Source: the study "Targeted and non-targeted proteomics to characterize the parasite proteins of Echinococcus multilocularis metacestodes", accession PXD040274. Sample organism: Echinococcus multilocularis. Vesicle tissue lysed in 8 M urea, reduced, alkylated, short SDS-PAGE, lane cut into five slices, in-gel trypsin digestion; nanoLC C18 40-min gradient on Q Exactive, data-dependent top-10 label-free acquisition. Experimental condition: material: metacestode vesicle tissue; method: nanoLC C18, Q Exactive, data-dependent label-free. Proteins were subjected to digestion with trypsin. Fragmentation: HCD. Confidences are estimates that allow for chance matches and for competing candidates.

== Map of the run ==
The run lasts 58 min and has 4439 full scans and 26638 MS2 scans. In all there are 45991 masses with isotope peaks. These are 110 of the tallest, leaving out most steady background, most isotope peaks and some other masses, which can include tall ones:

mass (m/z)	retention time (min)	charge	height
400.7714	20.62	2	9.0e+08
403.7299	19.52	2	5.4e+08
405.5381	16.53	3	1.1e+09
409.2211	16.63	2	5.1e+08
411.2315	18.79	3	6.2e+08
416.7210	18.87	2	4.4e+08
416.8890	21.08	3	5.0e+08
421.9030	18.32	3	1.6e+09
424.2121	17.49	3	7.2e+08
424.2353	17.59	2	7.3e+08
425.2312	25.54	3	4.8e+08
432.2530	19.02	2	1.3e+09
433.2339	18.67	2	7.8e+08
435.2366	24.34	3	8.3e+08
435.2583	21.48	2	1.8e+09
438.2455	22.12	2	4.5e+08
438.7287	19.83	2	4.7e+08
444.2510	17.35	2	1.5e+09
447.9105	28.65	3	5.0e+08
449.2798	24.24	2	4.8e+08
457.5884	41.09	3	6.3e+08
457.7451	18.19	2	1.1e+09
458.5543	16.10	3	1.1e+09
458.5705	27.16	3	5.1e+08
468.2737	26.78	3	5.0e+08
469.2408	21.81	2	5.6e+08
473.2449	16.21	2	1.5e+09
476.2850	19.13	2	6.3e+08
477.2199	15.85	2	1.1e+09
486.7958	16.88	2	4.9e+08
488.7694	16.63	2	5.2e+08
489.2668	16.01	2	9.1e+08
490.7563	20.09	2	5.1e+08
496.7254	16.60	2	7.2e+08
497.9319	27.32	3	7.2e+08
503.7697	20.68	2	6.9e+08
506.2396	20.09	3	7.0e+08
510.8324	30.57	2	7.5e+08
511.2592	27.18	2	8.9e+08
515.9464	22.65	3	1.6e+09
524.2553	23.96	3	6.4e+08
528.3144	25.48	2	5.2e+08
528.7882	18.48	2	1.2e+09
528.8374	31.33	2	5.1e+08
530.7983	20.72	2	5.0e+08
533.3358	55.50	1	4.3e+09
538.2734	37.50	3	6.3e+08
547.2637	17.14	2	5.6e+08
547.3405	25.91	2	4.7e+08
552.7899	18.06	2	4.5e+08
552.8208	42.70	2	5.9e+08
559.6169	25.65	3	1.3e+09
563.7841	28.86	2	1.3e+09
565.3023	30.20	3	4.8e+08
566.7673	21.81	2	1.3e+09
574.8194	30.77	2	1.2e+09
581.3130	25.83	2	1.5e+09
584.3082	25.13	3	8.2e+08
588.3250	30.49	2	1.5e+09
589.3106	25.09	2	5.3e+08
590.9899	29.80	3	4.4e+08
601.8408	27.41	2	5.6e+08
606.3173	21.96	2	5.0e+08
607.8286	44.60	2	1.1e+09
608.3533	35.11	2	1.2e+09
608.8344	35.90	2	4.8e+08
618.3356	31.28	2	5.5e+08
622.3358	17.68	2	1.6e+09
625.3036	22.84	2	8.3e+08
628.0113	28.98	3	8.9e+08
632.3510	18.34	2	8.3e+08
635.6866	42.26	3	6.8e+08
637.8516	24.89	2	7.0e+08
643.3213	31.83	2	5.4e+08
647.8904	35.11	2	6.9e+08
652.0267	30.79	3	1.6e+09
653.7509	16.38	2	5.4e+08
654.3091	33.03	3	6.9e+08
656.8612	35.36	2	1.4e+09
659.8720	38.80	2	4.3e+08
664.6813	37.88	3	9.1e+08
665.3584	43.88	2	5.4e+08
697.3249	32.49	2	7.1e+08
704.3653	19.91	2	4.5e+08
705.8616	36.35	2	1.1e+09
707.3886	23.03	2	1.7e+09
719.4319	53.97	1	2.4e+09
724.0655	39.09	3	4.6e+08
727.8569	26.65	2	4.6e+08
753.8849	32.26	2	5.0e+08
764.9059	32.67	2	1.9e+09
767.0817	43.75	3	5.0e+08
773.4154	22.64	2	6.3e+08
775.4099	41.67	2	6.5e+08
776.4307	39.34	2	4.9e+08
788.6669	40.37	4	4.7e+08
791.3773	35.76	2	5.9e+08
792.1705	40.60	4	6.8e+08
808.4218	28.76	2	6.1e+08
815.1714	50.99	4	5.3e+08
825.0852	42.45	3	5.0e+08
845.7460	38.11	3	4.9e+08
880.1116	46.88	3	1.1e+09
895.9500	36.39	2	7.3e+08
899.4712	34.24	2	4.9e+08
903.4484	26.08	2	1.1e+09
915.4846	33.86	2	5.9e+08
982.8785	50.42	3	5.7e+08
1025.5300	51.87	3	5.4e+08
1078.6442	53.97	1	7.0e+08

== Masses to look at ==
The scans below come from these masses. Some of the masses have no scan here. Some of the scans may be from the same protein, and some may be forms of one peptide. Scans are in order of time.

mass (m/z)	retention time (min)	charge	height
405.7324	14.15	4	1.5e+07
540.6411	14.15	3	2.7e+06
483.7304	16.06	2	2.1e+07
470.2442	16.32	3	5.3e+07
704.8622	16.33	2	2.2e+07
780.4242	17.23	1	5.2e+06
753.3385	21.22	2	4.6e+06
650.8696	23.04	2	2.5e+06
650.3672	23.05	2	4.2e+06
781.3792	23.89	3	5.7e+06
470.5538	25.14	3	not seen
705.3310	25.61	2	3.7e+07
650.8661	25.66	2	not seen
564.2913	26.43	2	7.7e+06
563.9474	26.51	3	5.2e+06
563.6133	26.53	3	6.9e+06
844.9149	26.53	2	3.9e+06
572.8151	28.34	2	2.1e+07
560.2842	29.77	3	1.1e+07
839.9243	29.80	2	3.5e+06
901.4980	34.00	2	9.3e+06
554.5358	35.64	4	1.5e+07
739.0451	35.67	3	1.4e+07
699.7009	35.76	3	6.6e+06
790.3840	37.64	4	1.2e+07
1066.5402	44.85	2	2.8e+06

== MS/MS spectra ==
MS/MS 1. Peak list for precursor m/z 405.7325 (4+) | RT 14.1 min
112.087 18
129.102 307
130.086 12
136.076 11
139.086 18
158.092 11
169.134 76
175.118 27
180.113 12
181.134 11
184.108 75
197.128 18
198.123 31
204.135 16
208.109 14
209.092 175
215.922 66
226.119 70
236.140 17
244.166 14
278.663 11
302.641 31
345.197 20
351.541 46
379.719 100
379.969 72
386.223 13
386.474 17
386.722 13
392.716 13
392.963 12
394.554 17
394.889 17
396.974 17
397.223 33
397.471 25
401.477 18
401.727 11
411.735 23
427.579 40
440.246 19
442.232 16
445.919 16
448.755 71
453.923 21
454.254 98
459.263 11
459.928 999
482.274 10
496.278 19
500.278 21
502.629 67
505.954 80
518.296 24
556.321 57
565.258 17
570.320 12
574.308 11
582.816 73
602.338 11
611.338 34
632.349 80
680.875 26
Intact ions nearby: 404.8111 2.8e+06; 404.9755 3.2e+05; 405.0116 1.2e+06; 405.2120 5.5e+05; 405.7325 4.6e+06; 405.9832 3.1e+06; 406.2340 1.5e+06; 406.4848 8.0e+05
Best hit: NKPVERPSRPQVGR (99%)
Source protein: Hematopoietic lineage cell specific protein (EmuJ_000936900, A0A068YEF2)
Annotation: immonium R-NH3 112.087 | y1-NH3+ 158.092 | int. PV-CO 169.134 | y1+ 175.118 | int. PV 197.128 | b2-NH3+ 226.119 | y5++ 278.663 | y12++++ 345.197 | y9+++ 351.541 | y10+++ 394.554 | y10+++ isotope 394.889 | precursor-NH3++++ 401.477 | precursor-NH3++++ isotope 401.727 | y11+++ 427.579 | y8-NH3++ 440.246 | y4-NH3+ 442.232 | y8++ 448.755 | y4+ 459.263 | y12+++ 459.928 | int. PVER 482.274 | y13+++ 502.629 | y9-NH3++ 518.296 | y5+ 556.321 | y10-NH3++ 582.816 | y11-NH3++ 632.349 | y12-NH3++ 680.875

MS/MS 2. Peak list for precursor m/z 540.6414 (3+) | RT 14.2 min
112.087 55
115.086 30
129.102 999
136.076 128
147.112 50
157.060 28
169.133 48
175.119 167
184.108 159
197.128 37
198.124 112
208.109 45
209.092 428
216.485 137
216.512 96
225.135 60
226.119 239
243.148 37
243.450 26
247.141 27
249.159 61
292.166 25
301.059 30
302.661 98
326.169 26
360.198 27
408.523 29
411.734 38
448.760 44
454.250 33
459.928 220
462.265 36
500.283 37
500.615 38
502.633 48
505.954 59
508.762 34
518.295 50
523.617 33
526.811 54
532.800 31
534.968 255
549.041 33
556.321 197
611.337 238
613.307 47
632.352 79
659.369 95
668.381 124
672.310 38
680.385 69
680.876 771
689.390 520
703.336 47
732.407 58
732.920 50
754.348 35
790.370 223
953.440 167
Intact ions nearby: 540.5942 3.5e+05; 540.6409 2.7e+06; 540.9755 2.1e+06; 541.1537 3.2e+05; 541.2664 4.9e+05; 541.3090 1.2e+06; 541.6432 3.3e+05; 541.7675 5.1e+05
The same neutral mass as scan 1, in a different charge state and at about the same time. Shared peaks include that scan's y1+, y5+, y8++ and y12+++.
Best hit: NKPVERPSRPQVGR (90%)
Source protein: Hematopoietic lineage cell specific protein (EmuJ_000936900, A0A068YEF2)
Annotation: immonium R-NH3 112.087 | y1+ 175.119 | b2-H2O+ 225.135 | b2-NH3+ 226.119 | b2+ 243.148 | int. PVE 326.169 | y8++ 448.760 | y12+++ 459.928 | y9-NH3++ 518.295 | y9++ 526.811 | b9++ 532.800 | precursor-NH3+++ 534.968 | y5+ 556.321 | y11-NH3++ 632.352 | y12-H2O++ 680.385 | y12-NH3++ 680.876 | y12++ 689.390

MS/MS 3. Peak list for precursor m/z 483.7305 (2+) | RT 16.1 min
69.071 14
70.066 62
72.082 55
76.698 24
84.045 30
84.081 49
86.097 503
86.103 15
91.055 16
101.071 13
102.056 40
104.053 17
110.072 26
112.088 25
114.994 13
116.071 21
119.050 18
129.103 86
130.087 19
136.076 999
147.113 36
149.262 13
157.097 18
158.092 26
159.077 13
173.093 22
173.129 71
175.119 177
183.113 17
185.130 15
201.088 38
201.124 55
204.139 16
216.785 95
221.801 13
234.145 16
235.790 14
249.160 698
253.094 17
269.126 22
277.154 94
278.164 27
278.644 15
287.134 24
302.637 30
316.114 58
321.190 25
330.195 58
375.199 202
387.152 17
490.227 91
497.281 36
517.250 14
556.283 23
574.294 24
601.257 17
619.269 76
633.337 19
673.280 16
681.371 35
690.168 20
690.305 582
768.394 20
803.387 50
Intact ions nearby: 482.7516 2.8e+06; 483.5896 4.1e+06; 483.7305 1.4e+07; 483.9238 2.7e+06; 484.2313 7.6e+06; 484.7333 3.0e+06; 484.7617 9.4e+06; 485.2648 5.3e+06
Best hit: YIAEDAER (99%)
Source protein: Tropomyosin (Q95PU1)
Annotation: immonium E-H2O 84.045 | immonium L/I 86.097 | immonium E 102.056 | immonium R-NH3 112.088 | immonium Y 136.076 | y1-NH3+ 158.092 | int. AE-CO 173.093 | y1+ 175.119 | int. IA 185.130 | int. AE 201.088 | a2+ 249.160 | b2+ 277.154 | y2-NH3+ 287.134 | int. AED 316.114 | y3+ 375.199 | int. AEDA 387.152 | y4+ 490.227 | y5-H2O+ 601.257 | y5+ 619.269 | y6-NH3+ 673.280 | y6+ 690.305 | y7+ 803.387

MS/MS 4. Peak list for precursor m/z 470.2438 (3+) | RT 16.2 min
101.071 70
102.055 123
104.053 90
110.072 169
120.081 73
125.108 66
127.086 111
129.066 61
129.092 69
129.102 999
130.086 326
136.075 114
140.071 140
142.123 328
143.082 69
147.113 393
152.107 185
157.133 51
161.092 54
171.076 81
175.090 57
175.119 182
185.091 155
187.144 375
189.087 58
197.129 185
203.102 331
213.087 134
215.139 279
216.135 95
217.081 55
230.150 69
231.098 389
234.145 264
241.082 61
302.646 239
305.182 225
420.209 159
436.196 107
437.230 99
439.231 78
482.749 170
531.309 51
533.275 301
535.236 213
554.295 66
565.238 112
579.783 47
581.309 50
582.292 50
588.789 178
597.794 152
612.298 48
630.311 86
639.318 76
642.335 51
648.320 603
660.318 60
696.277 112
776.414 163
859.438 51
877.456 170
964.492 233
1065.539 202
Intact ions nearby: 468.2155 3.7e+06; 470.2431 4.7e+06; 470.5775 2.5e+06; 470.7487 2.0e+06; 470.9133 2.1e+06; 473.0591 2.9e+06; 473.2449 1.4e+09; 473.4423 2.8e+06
Best hit: LTETSTKLDDASK (99%)
Source protein: Tropomyosin (Q95PU1)
Annotation: immonium E 102.055 | y1-H2O+ 129.102 | y1-NH3+ 130.086 | y1+ 147.113 | int. TS-CO 161.092 | int. TS-H2O 171.076 | a2+ 187.144 | int. TS 189.087 | b2-H2O+ 197.129 | int. TE-CO 203.102 | int. TE-H2O 213.087 | b2+ 215.139 | y2-H2O+ 216.135 | int. TK 230.150 | int. TE 231.098 | y2+ 234.145 | y3+ 305.182 | y4+ 420.209 | y8++ 439.231 | y9++ 482.749 | y10++ 533.275 | y5+ 535.236 | b11-NH3++ 579.783 | y11-H2O++ 588.789 | y11++ 597.794 | y6-H2O+ 630.311 | y12-H2O++ 639.318 | y6+ 648.320 | y7+ 776.414 | y8+ 877.456 | y9+ 964.492 | y10+ 1065.539

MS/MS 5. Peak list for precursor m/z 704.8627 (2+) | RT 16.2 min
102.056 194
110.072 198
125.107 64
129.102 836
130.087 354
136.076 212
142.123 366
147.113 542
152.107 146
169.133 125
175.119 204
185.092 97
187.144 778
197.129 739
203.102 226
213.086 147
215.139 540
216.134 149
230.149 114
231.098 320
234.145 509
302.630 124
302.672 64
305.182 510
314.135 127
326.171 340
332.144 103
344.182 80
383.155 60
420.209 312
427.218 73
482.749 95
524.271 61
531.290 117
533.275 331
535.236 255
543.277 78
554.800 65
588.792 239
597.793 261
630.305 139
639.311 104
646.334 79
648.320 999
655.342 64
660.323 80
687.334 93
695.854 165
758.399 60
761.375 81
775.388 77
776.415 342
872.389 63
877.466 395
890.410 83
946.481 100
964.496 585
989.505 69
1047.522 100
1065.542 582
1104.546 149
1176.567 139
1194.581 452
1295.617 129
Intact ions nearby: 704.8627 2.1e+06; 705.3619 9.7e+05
Same neutral mass as scan 4, in a different charge state and at about the same time. Recurring here: scan 4's y6+, y7+, y8+, y9+, y9++, y10+, y10++ and y11++.
Best hit: LTETSTKLDDASK (99%)
Source protein: Tropomyosin (Q95PU1)
Annotation: immonium E 102.056 | y1-H2O+ 129.102 | y1-NH3+ 130.087 | y1+ 147.113 | a2+ 187.144 | b2-H2O+ 197.129 | int. TE-CO 203.102 | int. TE-H2O 213.086 | b2+ 215.139 | y2-H2O+ 216.134 | int. TK 230.149 | int. TE 231.098 | y2+ 234.145 | y3+ 305.182 | int. TET-H2O 314.135 | b3-H2O+ 326.171 | int. TET 332.144 | b3+ 344.182 | y4+ 420.209 | b4-H2O+ 427.218 | y9++ 482.749 | y10-H2O++ 524.271 | y10++ 533.275 | y5+ 535.236 | y11-H2O++ 588.792 | y11++ 597.793 | y6-H2O+ 630.305 | y12-H2O++ 639.311 | y6+ 648.320 | precursor-H2O++ 695.854 | y7-H2O+ 758.399 | y7+ 776.415 | y8+ 877.466 | y9-H2O+ 946.481 | y9+ 964.496 | y10-H2O+ 1047.522 | y10+ 1065.542 | b10+ 1104.546 | y11-H2O+ 1176.567 | y11+ 1194.581

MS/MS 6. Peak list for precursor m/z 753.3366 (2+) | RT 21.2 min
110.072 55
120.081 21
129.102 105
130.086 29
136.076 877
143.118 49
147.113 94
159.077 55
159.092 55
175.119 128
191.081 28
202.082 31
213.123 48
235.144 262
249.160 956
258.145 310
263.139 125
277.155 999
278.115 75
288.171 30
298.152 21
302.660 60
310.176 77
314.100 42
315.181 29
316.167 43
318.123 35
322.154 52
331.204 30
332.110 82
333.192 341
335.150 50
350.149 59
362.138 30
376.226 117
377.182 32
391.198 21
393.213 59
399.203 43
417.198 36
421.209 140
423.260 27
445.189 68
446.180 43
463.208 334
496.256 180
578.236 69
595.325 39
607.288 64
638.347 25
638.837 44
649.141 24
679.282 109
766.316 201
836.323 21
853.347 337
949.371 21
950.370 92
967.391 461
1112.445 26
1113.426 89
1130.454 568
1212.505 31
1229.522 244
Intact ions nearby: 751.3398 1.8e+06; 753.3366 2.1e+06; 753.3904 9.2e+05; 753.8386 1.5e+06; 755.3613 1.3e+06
Best hit: LYVYNSSTDQC[+57.0215]R (99%)
Source protein: Golgi reassembly stacking protein 2 (EmuJ_000181900, A0A087W0E0)
Annotation: immonium Y 136.076 | y1+ 175.119 | int. NS 202.082 | int. YV-CO 235.144 | a2+ 249.160 | int. YV 263.139 | b2+ 277.155 | int. YN 278.115 | y2-NH3+ 318.123 | y2+ 335.150 | b3+ 376.226 | int. VYN 377.182 | y3-NH3+ 446.180 | y3+ 463.208 | y4+ 578.236 | y5+ 679.282 | y6+ 766.316 | y7-NH3+ 836.323 | y7+ 853.347 | y8-H2O+ 949.371 | y8-NH3+ 950.370 | y8+ 967.391 | y9-H2O+ 1112.445 | y9-NH3+ 1113.426 | y9+ 1130.454 | y10-NH3+ 1212.505 | y10+ 1229.522

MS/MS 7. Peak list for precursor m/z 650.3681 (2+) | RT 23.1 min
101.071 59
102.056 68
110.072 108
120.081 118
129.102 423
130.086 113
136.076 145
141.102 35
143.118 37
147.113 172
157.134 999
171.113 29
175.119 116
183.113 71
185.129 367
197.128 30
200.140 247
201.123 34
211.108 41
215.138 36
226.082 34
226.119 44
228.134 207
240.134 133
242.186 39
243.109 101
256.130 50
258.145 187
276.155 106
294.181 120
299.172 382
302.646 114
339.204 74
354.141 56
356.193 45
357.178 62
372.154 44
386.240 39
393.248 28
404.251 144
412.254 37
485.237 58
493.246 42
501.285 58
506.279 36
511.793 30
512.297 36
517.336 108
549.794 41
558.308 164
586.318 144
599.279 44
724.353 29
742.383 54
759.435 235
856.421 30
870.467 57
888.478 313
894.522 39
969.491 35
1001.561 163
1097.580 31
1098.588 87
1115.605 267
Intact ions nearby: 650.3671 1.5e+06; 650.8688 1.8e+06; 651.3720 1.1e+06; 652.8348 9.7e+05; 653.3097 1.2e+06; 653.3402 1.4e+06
Best hit: AINLENQLKEK (99%)
Source protein: Tropomyosin (Q95PU1)
Annotation: immonium Q 101.071 | immonium E 102.056 | y1-H2O+ 129.102 | y1-NH3+ 130.086 | y1+ 147.113 | a2+ 157.134 | b2+ 185.129 | int. IN-CO 200.140 | int. IN 228.134 | int. LK 242.186 | int. NQ 243.109 | y2-H2O+ 258.145 | y2+ 276.155 | b3+ 299.172 | int. ENQ-H2O 354.141 | int. NQL 356.193 | int. NLE 357.178 | int. ENQ 372.154 | y3-H2O+ 386.240 | y3+ 404.251 | b4+ 412.254 | int. LENQ 485.237 | y8++ 501.285 | y4+ 517.336 | y9-NH3++ 549.794 | y9++ 558.308 | y6+ 759.435 | y7-H2O+ 870.467 | y7+ 888.478 | y8+ 1001.561 | y9-NH3+ 1098.588 | y9+ 1115.605

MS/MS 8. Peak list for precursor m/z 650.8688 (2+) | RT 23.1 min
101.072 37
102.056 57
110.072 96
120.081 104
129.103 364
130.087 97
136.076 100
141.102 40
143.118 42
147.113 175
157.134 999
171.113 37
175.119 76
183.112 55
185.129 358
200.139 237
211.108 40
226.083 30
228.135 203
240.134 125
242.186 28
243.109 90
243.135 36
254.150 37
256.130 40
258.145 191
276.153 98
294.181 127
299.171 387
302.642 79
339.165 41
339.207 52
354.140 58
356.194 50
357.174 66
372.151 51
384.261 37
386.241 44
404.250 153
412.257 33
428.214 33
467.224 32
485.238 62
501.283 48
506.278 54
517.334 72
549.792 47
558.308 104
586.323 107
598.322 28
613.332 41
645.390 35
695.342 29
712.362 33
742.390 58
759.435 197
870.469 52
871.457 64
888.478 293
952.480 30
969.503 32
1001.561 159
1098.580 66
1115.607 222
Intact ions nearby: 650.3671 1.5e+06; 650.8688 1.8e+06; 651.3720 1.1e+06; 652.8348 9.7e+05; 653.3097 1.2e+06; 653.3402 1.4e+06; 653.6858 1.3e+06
Best hit: AINLENQLKEK picked at isotope +1 (99%)
Source protein: Tropomyosin (Q95PU1)
Annotation: immonium Q 101.072 | immonium E 102.056 | y1-H2O+ 129.103 | y1-NH3+ 130.087 | y1+ 147.113 | a2+ 157.134 | b2+ 185.129 | int. IN-CO 200.139 | int. IN 228.135 | int. LK 242.186 | int. NQ 243.109 | int. LE 243.135 | y2-H2O+ 258.145 | y2+ 276.153 | b3+ 299.171 | int. NLE-H2O 339.165 | int. ENQ-H2O 354.140 | int. NQL 356.194 | int. NLE 357.174 | int. ENQ 372.151 | a4+ 384.261 | y3-H2O+ 386.241 | y3+ 404.250 | b4+ 412.257 | int. LENQ 485.238 | y8++ 501.283 | y4+ 517.334 | y9-NH3++ 549.792 | y9++ 558.308 | y5+ 645.390 | y6+ 759.435 | y7-H2O+ 870.469 | y7-NH3+ 871.457 | y7+ 888.478 | y8+ 1001.561 | y9-NH3+ 1098.580 | y9+ 1115.607

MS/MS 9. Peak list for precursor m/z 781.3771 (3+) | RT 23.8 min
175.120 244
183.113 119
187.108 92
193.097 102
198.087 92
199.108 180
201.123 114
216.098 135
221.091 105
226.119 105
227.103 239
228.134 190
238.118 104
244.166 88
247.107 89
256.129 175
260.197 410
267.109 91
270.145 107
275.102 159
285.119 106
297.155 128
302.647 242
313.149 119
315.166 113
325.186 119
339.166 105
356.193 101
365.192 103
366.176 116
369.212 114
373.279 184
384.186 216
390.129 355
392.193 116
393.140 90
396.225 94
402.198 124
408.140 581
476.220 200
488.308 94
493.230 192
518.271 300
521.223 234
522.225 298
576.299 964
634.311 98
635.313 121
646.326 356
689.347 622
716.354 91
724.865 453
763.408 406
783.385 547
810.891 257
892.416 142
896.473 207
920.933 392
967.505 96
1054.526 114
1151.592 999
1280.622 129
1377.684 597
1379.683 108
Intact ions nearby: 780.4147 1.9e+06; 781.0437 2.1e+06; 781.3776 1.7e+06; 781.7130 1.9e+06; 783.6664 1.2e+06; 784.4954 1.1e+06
Best hit: VGASSVGYGDAPEPSALHQSQQR picked at isotope +1 (99%)
Source protein: Hematopoietic lineage cell specific protein (EmuJ_000936900, A0A068YEF2)
Annotation: y1+ 175.120 | int. SV 187.108 | int. GY-CO 193.097 | int. QS-H2O 198.087 | int. PE-CO 199.108 | int. QS 216.098 | int. GY 221.091 | int. PE 227.103 | b3+ 228.134 | int. PSA-H2O 238.118 | int. PSA 256.129 | b4-H2O+ 297.155 | b4+ 315.166 | int. PSAL 369.212 | b5-H2O+ 384.186 | y6++ 392.193 | int. GYGD 393.140 | b5+ 402.198 | y4+ 518.271 | y10++ 576.299 | y5+ 646.326 | y12++ 689.347 | y13-NH3++ 716.354 | y13++ 724.865 | y6+ 783.385 | y15++ 810.891 | y16++ 892.416 | y7+ 896.473 | y17++ 920.933 | y8+ 967.505 | y10+ 1151.592 | y11+ 1280.622 | y12+ 1377.684

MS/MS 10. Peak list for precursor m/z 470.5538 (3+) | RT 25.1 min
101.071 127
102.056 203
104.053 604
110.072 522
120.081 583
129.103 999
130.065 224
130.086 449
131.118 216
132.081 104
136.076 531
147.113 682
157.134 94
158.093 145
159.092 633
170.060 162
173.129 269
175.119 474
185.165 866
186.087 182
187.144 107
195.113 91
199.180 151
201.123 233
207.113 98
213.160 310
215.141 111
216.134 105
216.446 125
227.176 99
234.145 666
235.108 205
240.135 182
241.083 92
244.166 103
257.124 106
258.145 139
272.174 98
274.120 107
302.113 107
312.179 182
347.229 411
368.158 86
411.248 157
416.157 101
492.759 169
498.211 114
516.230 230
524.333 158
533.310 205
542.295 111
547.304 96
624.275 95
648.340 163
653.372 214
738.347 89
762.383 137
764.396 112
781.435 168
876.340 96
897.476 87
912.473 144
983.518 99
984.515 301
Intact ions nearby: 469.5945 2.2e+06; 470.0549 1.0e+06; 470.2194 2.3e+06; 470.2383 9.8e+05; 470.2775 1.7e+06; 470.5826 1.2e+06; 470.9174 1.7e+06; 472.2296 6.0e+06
Best hit: KEEEMNDWLSK picked at isotope +1 (99%)
Source protein: Tropomyosin (Q95PU1)
Annotation: immonium E 102.056 | immonium M 104.053 | y1-H2O+ 129.103 | y1-NH3+ 130.086 | y1+ 147.113 | immonium W 159.092 | y2-H2O+ 216.134 | y2+ 234.145 | b2-H2O+ 240.135 | b2+ 258.145 | y3+ 347.229 | int. NDW 416.157 | b4+ 516.230 | y4+ 533.310 | y5+ 648.340 | y6+ 762.383 | b7+ 876.340

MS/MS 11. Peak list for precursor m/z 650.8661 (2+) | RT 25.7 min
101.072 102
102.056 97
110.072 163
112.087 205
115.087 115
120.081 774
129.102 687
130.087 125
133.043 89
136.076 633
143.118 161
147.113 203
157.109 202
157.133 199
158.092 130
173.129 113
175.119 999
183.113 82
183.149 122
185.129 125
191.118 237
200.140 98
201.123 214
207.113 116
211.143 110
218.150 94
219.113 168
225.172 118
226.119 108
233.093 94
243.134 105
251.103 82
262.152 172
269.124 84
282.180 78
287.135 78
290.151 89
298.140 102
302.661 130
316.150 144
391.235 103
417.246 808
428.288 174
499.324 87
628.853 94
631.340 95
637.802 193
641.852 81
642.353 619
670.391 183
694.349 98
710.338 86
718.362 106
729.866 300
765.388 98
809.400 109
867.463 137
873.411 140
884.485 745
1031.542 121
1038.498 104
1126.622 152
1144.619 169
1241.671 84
Best hit: RLAVTEVDLER (99%)
Source protein: Tropomyosin (Q95PU1)
Annotation: immonium E 102.056 | immonium R-NH3 112.087 | y1-H2O+ 157.109 | y1-NH3+ 158.092 | y1+ 175.119 | y2-NH3+ 287.135 | y3+ 417.246 | y5+ 631.340 | precursor-H2O++ 641.852 | precursor-NH3++ 642.353 | b6+ 670.391 | b8-NH3+ 867.463 | b8+ 884.485 | y9+ 1031.542 | b10+ 1126.622 | y10+ 1144.619

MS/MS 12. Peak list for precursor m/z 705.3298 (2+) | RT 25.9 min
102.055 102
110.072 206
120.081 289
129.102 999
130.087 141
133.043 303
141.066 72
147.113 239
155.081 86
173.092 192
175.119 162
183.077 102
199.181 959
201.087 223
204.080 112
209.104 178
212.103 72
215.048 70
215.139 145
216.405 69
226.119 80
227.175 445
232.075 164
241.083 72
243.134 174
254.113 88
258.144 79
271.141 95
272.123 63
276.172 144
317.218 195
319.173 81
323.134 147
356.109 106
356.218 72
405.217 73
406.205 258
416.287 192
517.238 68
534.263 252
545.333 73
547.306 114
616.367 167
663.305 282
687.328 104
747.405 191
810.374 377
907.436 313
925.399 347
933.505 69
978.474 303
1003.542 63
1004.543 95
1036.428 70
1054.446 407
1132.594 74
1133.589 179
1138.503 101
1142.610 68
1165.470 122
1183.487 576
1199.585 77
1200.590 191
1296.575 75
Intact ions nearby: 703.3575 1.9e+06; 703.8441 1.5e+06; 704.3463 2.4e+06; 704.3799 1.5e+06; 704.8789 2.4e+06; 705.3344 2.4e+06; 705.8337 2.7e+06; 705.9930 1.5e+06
Best hit: LLEEDFEQSSGR (99%)
Source protein: Tropomyosin (Q95PU1)
Annotation: immonium E 102.055 | immonium F 120.081 | y1+ 175.119 | a2+ 199.181 | int. LE-CO 215.139 | b2+ 227.175 | int. LE 243.134 | y3+ 319.173 | b3+ 356.218 | y4+ 406.205 | y5-NH3+ 517.238 | y5+ 534.263 | y6+ 663.305 | y7+ 810.374 | y8+ 925.399 | y9-H2O+ 1036.428 | y9+ 1054.446 | y10-H2O+ 1165.470 | y10+ 1183.487 | y11+ 1296.575

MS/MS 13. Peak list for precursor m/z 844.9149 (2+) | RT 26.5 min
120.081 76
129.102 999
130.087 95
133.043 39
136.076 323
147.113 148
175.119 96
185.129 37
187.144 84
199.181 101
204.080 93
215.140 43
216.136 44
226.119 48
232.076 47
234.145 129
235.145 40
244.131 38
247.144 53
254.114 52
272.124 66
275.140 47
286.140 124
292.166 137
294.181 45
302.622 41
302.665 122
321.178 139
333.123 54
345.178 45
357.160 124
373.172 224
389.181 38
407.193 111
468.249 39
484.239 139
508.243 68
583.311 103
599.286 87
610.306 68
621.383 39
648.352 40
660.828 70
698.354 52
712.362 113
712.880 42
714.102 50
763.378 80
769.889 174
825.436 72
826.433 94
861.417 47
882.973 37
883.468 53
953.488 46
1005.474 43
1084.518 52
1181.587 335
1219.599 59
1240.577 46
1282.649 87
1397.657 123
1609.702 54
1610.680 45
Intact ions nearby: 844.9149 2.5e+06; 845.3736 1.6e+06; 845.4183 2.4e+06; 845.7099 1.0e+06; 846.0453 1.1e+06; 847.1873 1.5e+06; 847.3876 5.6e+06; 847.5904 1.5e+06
Best hit: YKDTPMQLEVYSSK (99%)
Source protein: Golgi reassembly stacking protein 2 (EmuJ_000181900, A0A087W0E0)
Annotation: y1-H2O+ 129.102 | y1-NH3+ 130.087 | immonium Y 136.076 | y1+ 147.113 | y2-H2O+ 216.136 | y2+ 234.145 | b2-NH3+ 275.140 | b2+ 292.166 | y3+ 321.178 | int. KDT 345.178 | int. PMQ 357.160 | b3-H2O+ 389.181 | b3+ 407.193 | y8-H2O++ 468.249 | y4+ 484.239 | b4+ 508.243 | y5+ 583.311 | int. PMQLE 599.286 | int. PMQLEV 698.354 | y6+ 712.362 | y13++ 763.378 | y7+ 825.436 | y8+ 953.488 | y9+ 1084.518 | y10+ 1181.587 | y11+ 1282.649 | y12+ 1397.657

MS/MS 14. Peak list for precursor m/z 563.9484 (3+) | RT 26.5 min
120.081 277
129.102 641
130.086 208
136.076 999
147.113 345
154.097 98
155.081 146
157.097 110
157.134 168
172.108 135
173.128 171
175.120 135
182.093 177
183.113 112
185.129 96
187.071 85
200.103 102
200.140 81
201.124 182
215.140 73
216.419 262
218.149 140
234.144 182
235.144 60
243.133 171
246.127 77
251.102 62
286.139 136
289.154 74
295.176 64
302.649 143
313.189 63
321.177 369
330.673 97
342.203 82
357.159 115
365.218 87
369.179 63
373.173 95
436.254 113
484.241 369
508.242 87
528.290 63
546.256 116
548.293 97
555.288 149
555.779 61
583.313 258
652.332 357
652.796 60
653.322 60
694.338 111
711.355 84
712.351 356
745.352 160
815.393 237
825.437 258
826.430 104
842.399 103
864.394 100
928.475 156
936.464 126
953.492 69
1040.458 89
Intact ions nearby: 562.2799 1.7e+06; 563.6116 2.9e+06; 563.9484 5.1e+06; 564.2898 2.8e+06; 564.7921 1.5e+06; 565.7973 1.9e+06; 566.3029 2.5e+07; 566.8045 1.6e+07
Best hit: YKDTPMQLEVYSSK picked at isotope +1 (99%)
Source protein: Golgi reassembly stacking protein 2 (EmuJ_000181900, A0A087W0E0)
Annotation: y1-H2O+ 129.102 | y1-NH3+ 130.086 | immonium Y 136.076 | y1+ 147.113 | y2+ 234.144 | y3+ 321.177 | int. LEV 342.203 | int. PMQ 357.159 | y4+ 484.241 | b4+ 508.242 | y5+ 583.313 | y6-H2O+ 694.338 | y6+ 712.351 | y7+ 825.437 | b7+ 864.394 | y8-NH3+ 936.464 | y8+ 953.492

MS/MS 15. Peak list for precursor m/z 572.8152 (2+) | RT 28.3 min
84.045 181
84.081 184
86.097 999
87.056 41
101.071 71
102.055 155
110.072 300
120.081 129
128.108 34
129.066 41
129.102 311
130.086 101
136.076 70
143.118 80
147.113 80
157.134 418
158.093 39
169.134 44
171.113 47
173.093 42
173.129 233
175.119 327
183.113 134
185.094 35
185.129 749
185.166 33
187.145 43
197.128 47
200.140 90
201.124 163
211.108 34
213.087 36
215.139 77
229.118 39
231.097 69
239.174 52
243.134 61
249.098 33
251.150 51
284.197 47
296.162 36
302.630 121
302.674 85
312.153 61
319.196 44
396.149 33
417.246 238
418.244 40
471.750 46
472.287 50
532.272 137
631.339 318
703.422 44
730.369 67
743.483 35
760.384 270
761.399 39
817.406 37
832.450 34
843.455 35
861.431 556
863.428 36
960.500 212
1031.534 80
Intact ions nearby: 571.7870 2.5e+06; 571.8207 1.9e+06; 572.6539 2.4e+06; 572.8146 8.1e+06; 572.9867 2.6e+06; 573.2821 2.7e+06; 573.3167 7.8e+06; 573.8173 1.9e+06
Relative to scan 11, the neutral mass is about 156.10 Da lighter. Shared peaks include that scan's y1+, y3+, y5+ and y9+.
Best hit: LAVTEVDLER (99%)
Source protein: Tropomyosin (Q95PU1)
Annotation: immonium E-H2O 84.045 | immonium L/I 86.097 | immonium E 102.055 | int. AV-CO 143.118 | a2+ 157.134 | y1-NH3+ 158.093 | int. AV 171.113 | int. VT-CO 173.129 | y1+ 175.119 | int. VT-H2O 183.113 | b2+ 185.129 | int. VT 201.124 | int. EV-H2O 211.108 | int. TE-H2O 213.087 | int. LE-CO 215.139 | int. EV 229.118 | int. TE 231.097 | int. LE 243.134 | b3+ 284.197 | y3+ 417.246 | y8-H2O++ 471.750 | y4+ 532.272 | y5+ 631.339 | y6+ 760.384 | y7+ 861.431 | y8+ 960.500 | y9+ 1031.534

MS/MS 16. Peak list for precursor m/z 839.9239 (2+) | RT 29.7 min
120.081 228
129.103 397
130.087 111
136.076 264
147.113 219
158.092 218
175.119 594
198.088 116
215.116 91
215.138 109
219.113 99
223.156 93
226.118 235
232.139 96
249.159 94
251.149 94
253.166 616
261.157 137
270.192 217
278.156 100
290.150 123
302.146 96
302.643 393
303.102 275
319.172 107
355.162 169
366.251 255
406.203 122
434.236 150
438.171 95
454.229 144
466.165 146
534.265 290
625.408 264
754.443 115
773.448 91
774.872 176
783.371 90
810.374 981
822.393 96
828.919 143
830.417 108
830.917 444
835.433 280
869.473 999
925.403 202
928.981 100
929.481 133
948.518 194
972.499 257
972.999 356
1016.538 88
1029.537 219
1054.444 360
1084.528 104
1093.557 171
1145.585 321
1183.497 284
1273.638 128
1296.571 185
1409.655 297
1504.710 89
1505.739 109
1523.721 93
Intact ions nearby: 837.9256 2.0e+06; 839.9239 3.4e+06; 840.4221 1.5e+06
Compared with scan 12, the neutral mass is about 269.19 Da heavier. The peaks in common include that scan's y3+, y4+, y5+, y7+, y8+, y9+, y10+ and y11+. Moved by the same mass: scan 12's b3+ to 625.408 (b5+ here).
Best hit: IRLLEEDFEQSSGR (99%)
Source protein: Tropomyosin (Q95PU1)
Annotation: immonium F 120.081 | y1-NH3+ 158.092 | y1+ 175.119 | y2-NH3+ 215.116 | y2+ 232.139 | b2-NH3+ 253.166 | b2+ 270.192 | y3-NH3+ 302.146 | y3+ 319.172 | b3-NH3+ 366.251 | y4+ 406.203 | y5+ 534.265 | b5+ 625.408 | b6+ 754.443 | y13-NH3++ 774.872 | y13++ 783.371 | y7+ 810.374 | precursor-H2O++ 830.917 | b7+ 869.473 | y8+ 925.403 | b8+ 1016.538 | y9+ 1054.444 | b9+ 1145.585 | y10+ 1183.497 | b10+ 1273.638 | y11+ 1296.571 | y12+ 1409.655 | b13+ 1504.710

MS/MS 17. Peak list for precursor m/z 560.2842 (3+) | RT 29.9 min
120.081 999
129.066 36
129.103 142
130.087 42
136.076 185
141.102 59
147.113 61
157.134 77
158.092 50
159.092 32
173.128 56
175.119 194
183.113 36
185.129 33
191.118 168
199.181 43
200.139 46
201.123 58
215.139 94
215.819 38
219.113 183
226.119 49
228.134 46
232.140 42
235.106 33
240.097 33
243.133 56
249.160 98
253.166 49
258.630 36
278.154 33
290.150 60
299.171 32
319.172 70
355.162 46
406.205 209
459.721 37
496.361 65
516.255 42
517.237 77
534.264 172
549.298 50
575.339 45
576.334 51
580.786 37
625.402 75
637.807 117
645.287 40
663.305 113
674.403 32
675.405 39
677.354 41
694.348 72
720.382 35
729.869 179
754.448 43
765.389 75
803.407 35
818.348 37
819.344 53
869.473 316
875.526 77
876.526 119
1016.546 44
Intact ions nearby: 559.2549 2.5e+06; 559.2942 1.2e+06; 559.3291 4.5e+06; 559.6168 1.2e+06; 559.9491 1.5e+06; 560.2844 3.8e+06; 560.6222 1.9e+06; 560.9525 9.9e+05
Same neutral mass as scan 16, in a different charge state and at about the same time. The peaks in common include scan 16's b6+, b7+, b8+, y1+, y2+, y3+, y4+ and y5+.
Best hit: IRLLEEDFEQSSGR (99%)
Source protein: Tropomyosin (Q95PU1)
Annotation: immonium F 120.081 | y1-NH3+ 158.092 | y1+ 175.119 | int. LE-CO 215.139 | y2+ 232.140 | int. LE 243.133 | b2-NH3+ 253.166 | y5-H2O++ 258.630 | y3+ 319.172 | y4+ 406.205 | b4+ 496.361 | y5-H2O+ 516.255 | y5-NH3+ 517.237 | y5+ 534.264 | b5+ 625.402 | y6+ 663.305 | b6+ 754.448 | b7+ 869.473 | b8+ 1016.546

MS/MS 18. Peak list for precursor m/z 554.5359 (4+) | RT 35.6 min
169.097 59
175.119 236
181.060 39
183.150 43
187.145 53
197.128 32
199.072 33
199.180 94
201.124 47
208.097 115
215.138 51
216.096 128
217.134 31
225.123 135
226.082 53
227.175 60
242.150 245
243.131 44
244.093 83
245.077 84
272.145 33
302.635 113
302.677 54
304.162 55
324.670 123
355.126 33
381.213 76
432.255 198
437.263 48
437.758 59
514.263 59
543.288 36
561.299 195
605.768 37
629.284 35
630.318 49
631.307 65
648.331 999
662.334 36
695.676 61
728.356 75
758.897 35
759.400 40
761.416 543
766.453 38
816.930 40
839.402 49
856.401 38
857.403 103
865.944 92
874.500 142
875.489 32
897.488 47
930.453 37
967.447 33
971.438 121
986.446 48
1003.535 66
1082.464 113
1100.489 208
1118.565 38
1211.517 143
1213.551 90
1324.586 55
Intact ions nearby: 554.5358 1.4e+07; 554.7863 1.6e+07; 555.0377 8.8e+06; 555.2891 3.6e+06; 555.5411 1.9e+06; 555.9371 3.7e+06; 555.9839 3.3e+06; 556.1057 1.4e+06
Best hit: LQNEVDRLEDELLSEKER (99%)
Source protein: Tropomyosin (Q95PU1)
Annotation: y1+ 175.119 | int. LL-CO 199.180 | int. LS 201.124 | int. NE-CO 216.096 | b2-NH3+ 225.123 | int. NE-H2O 226.082 | int. LL 227.175 | b2+ 242.150 | int. NE 244.093 | int. ED 245.077 | y4-H2O++ 272.145 | y2+ 304.162 | y5++ 324.670 | y6++ 381.213 | y3+ 432.255 | y7++ 437.758 | int. DRLE 514.263 | y4-H2O+ 543.288 | y4+ 561.299 | y5-H2O+ 630.318 | y5-NH3+ 631.307 | y5+ 648.331 | y12++ 758.897 | y12++ isotope 759.400 | y6+ 761.416 | y14++ 865.944 | y7+ 874.500 | y8+ 1003.535 | y9+ 1118.565 | b11-NH3+ 1324.586

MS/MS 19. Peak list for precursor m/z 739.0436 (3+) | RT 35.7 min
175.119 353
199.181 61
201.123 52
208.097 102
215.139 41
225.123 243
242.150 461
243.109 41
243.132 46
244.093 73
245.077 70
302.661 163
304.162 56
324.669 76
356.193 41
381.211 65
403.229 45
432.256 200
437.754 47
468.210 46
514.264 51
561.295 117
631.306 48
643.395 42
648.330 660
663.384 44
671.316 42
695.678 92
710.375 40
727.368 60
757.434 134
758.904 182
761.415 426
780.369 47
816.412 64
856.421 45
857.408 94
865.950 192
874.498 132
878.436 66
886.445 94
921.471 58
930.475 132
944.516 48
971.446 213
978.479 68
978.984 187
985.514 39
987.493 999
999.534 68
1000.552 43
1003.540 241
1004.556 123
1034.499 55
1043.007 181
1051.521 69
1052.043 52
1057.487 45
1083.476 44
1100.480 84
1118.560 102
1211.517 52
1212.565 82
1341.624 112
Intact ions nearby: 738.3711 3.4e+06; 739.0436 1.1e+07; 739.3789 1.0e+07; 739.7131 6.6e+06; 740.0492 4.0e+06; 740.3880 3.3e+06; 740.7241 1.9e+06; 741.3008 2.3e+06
The same neutral mass as scan 18, at another charge and at about the same time. Recurring here: that scan's y6+, y6++, y7+, y7++, y8+, y9+, y12++ and y14++.
Best hit: LQNEVDRLEDELLSEKER (99%)
Source protein: Tropomyosin (Q95PU1)
Annotation: y1+ 175.119 | int. LS 201.123 | int. LE-CO 215.139 | b2-NH3+ 225.123 | b2+ 242.150 | int. QN 243.109 | int. LE 243.132 | int. NE 244.093 | int. ED 245.077 | y2+ 304.162 | y5++ 324.669 | b3+ 356.193 | y6++ 381.211 | y3+ 432.256 | y7++ 437.754 | b4-NH3+ 468.210 | int. DRLE 514.264 | y4+ 561.295 | y5-NH3+ 631.306 | y5+ 648.330 | b11++ 671.316 | y12++ 758.904 | y6+ 761.415 | y13++ 816.412 | y14++ 865.950 | y7+ 874.498 | y15-H2O++ 921.471 | y15++ 930.475 | y16-H2O++ 978.479 | y16-NH3++ 978.984 | y16++ 987.493 | y8+ 1003.540 | y17-NH3++ 1043.007 | y17++ 1051.521 | y9+ 1118.560 | b11+ 1341.624

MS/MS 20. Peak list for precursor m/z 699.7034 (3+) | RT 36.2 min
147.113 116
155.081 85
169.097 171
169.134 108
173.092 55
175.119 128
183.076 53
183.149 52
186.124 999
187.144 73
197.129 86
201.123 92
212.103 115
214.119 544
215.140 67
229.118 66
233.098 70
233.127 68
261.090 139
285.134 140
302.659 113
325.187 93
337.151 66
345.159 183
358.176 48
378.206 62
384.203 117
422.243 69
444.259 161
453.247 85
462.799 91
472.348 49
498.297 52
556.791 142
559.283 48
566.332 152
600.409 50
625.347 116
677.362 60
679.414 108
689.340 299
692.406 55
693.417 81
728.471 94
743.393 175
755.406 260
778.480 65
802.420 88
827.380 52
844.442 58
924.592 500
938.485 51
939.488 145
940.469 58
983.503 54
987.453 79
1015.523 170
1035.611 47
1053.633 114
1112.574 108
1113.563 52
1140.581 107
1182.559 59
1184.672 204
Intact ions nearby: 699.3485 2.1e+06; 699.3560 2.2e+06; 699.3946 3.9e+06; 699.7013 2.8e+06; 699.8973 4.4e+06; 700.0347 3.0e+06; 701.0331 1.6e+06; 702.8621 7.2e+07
Best hit: VELRPPTMSELTPALEEGK (90%)
Source protein: Lethal 2 06225 (EmuJ_000125000, A0A087VZ89)
Annotation: y1+ 147.113 | y2-H2O+ 186.124 | a2+ 201.123 | b2+ 229.118 | b4+ 498.297 | b6+ 692.406 | y7+ 743.393 | y8+ 844.442 | b17-H2O++ 938.485 | a10+ 1112.574 | b10+ 1140.581
Probable co-eluting peptide: NVMEPVQQLLVK [z=2] - b2+ 214.119 | b3+ 345.159 | y4+ 472.348 | y5+ 600.409 | y8+ 924.592 | y9+ 1053.633 | y10+ 1184.672

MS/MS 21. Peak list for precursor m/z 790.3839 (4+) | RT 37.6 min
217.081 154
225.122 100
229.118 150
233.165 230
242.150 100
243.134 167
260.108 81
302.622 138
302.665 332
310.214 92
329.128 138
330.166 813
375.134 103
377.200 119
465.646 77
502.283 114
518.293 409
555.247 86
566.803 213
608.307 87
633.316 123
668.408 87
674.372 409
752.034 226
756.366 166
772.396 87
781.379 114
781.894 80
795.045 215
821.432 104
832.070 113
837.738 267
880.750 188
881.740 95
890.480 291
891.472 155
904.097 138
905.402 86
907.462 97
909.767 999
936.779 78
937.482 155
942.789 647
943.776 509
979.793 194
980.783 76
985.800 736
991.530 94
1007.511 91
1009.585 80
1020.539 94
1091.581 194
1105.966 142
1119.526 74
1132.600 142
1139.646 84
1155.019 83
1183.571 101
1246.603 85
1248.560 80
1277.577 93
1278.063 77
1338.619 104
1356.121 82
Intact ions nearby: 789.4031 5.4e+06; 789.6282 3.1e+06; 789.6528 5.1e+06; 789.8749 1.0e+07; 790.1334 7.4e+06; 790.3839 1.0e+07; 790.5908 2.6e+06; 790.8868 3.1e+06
Best hit: SLEVSEQESLQREESYEETIRDLTER picked at isotope +3 (90%)
Source protein: Tropomyosin (Q95PU1)
Annotation: int. SE 217.081 | int. LE-H2O 225.122 | int. EV 229.118 | int. LQ 242.150 | int. LE 243.134 | b3+ 330.166 | y8++ 502.283 | y4+ 518.293 | y9++ 566.803 | y5+ 633.316 | y18+++ 752.034 | y12++ 756.366 | y6-NH3+ 772.396 | y19+++ 795.045 | y20+++ 837.738 | y21+++ 880.750 | y22+++ 909.767 | y23+++ 942.789 | y24+++ 985.800 | y9+ 1132.600 | y19-NH3++ 1183.571

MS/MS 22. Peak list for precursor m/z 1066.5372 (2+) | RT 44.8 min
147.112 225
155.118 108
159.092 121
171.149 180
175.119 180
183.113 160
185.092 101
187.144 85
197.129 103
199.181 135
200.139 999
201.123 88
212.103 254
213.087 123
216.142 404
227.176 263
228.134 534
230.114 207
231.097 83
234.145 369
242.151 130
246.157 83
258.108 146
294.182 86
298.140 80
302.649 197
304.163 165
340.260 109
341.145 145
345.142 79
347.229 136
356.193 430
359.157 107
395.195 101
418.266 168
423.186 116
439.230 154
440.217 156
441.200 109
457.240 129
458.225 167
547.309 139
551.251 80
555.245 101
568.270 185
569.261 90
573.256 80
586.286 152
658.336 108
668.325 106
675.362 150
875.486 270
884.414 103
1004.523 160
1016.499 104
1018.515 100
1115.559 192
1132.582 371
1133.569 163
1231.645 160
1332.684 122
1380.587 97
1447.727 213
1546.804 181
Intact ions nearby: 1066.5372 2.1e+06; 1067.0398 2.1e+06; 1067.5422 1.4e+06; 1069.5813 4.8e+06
Best hit: NIQTEVDTVQESLQEAISK (99%)
Source protein: Tropomyosin (Q95PU1)
Annotation: y1+ 147.112 | int. TV-H2O 183.113 | a2+ 200.139 | int. TV 201.123 | int. QT-H2O 212.103 | int. TE-H2O 213.087 | b2+ 228.134 | int. QT 230.114 | int. TE 231.097 | y2+ 234.145 | int. IQ 242.151 | int. QE 258.108 | int. QTE-H2O 341.145 | int. QES 345.142 | y3+ 347.229 | b3+ 356.193 | int. QTE 359.157 | y4+ 418.266 | b4-H2O+ 439.230 | b4-NH3+ 440.217 | b4+ 457.240 | int. QTEV 458.225 | y5+ 547.309 | b5-H2O+ 568.270 | b5-NH3+ 569.261 | b5+ 586.286 | y6-NH3+ 658.336 | b6-NH3+ 668.325 | y6+ 675.362 | y8+ 875.486 | b8-NH3+ 884.414 | y9+ 1004.523 | y10-NH3+ 1115.559 | y10+ 1132.582 | y11+ 1231.645 | y12+ 1332.684 | y13+ 1447.727 | y14+ 1546.804

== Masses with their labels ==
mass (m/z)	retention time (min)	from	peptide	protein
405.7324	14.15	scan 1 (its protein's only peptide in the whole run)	NKPVERPSRPQVGR	Hematopoietic lineage cell specific protein (A0A068YEF2) (rests on one peptide)
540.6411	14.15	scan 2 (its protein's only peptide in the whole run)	NKPVERPSRPQVGR	Hematopoietic lineage cell specific protein (A0A068YEF2) (rests on one peptide)
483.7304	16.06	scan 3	YIAEDAER	Tropomyosin (Q95PU1)
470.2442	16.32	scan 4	LTETSTKLDDASK	Tropomyosin (Q95PU1)
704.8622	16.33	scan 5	LTETSTKLDDASK	Tropomyosin (Q95PU1)
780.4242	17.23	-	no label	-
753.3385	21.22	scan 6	LYVYNSSTDQC[+57.0215]R	Golgi reassembly stacking protein 2 (A0A087W0E0)
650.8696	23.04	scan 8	AINLENQLKEK picked at isotope +1	Tropomyosin (Q95PU1)
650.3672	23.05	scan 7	AINLENQLKEK	Tropomyosin (Q95PU1)
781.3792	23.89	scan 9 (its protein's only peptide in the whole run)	VGASSVGYGDAPEPSALHQSQQR picked at isotope +1	Hematopoietic lineage cell specific protein (A0A068YEF2) (rests on one peptide)
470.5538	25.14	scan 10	KEEEMNDWLSK picked at isotope +1	Tropomyosin (Q95PU1)
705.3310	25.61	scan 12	LLEEDFEQSSGR	Tropomyosin (Q95PU1)
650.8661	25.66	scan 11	RLAVTEVDLER	Tropomyosin (Q95PU1)
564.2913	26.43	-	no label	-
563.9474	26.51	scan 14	YKDTPMQLEVYSSK picked at isotope +1	Golgi reassembly stacking protein 2 (A0A087W0E0)
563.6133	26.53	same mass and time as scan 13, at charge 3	YKDTPMQLEVYSSK	Golgi reassembly stacking protein 2 (A0A087W0E0)
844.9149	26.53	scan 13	YKDTPMQLEVYSSK	Golgi reassembly stacking protein 2 (A0A087W0E0)
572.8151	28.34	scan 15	LAVTEVDLER	Tropomyosin (Q95PU1)
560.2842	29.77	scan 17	IRLLEEDFEQSSGR	Tropomyosin (Q95PU1)
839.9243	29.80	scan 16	IRLLEEDFEQSSGR	Tropomyosin (Q95PU1)
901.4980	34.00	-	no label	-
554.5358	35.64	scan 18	LQNEVDRLEDELLSEKER	Tropomyosin (Q95PU1)
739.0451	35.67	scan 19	LQNEVDRLEDELLSEKER	Tropomyosin (Q95PU1)
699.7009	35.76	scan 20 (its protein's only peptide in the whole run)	VELRPPTMSELTPALEEGK	Lethal 2 06225 (A0A087VZ89) (rests on one peptide)
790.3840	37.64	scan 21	SLEVSEQESLQREESYEETIRDLTER picked at isotope +3	Tropomyosin (Q95PU1)
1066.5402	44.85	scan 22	NIQTEVDTVQESLQEAISK	Tropomyosin (Q95PU1)

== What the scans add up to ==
- Scans 1, 2 and 9: 2 peptides of Hematopoietic lineage cell specific protein (EmuJ_000936900, A0A068YEF2). These scans cover residues 181-203 and 228-241 of its 508 residues.
- Scans 3, 4, 5, 7, 8, 10, 11, 12, 15, 16, 17, 18, 19, 21 and 22: 11 peptides of Tropomyosin (Q95PU1). These scans cover residues 22-32, 39-49, 52-70, 92-118, 153-160, 168-178, 206-231 and 249-266 of its 284 residues.
- Scans 6, 13 and 14: 2 peptides of Golgi reassembly stacking protein 2 (EmuJ_000181900, A0A087W0E0). These scans cover residues 60-73 and 161-172 of its 726 residues.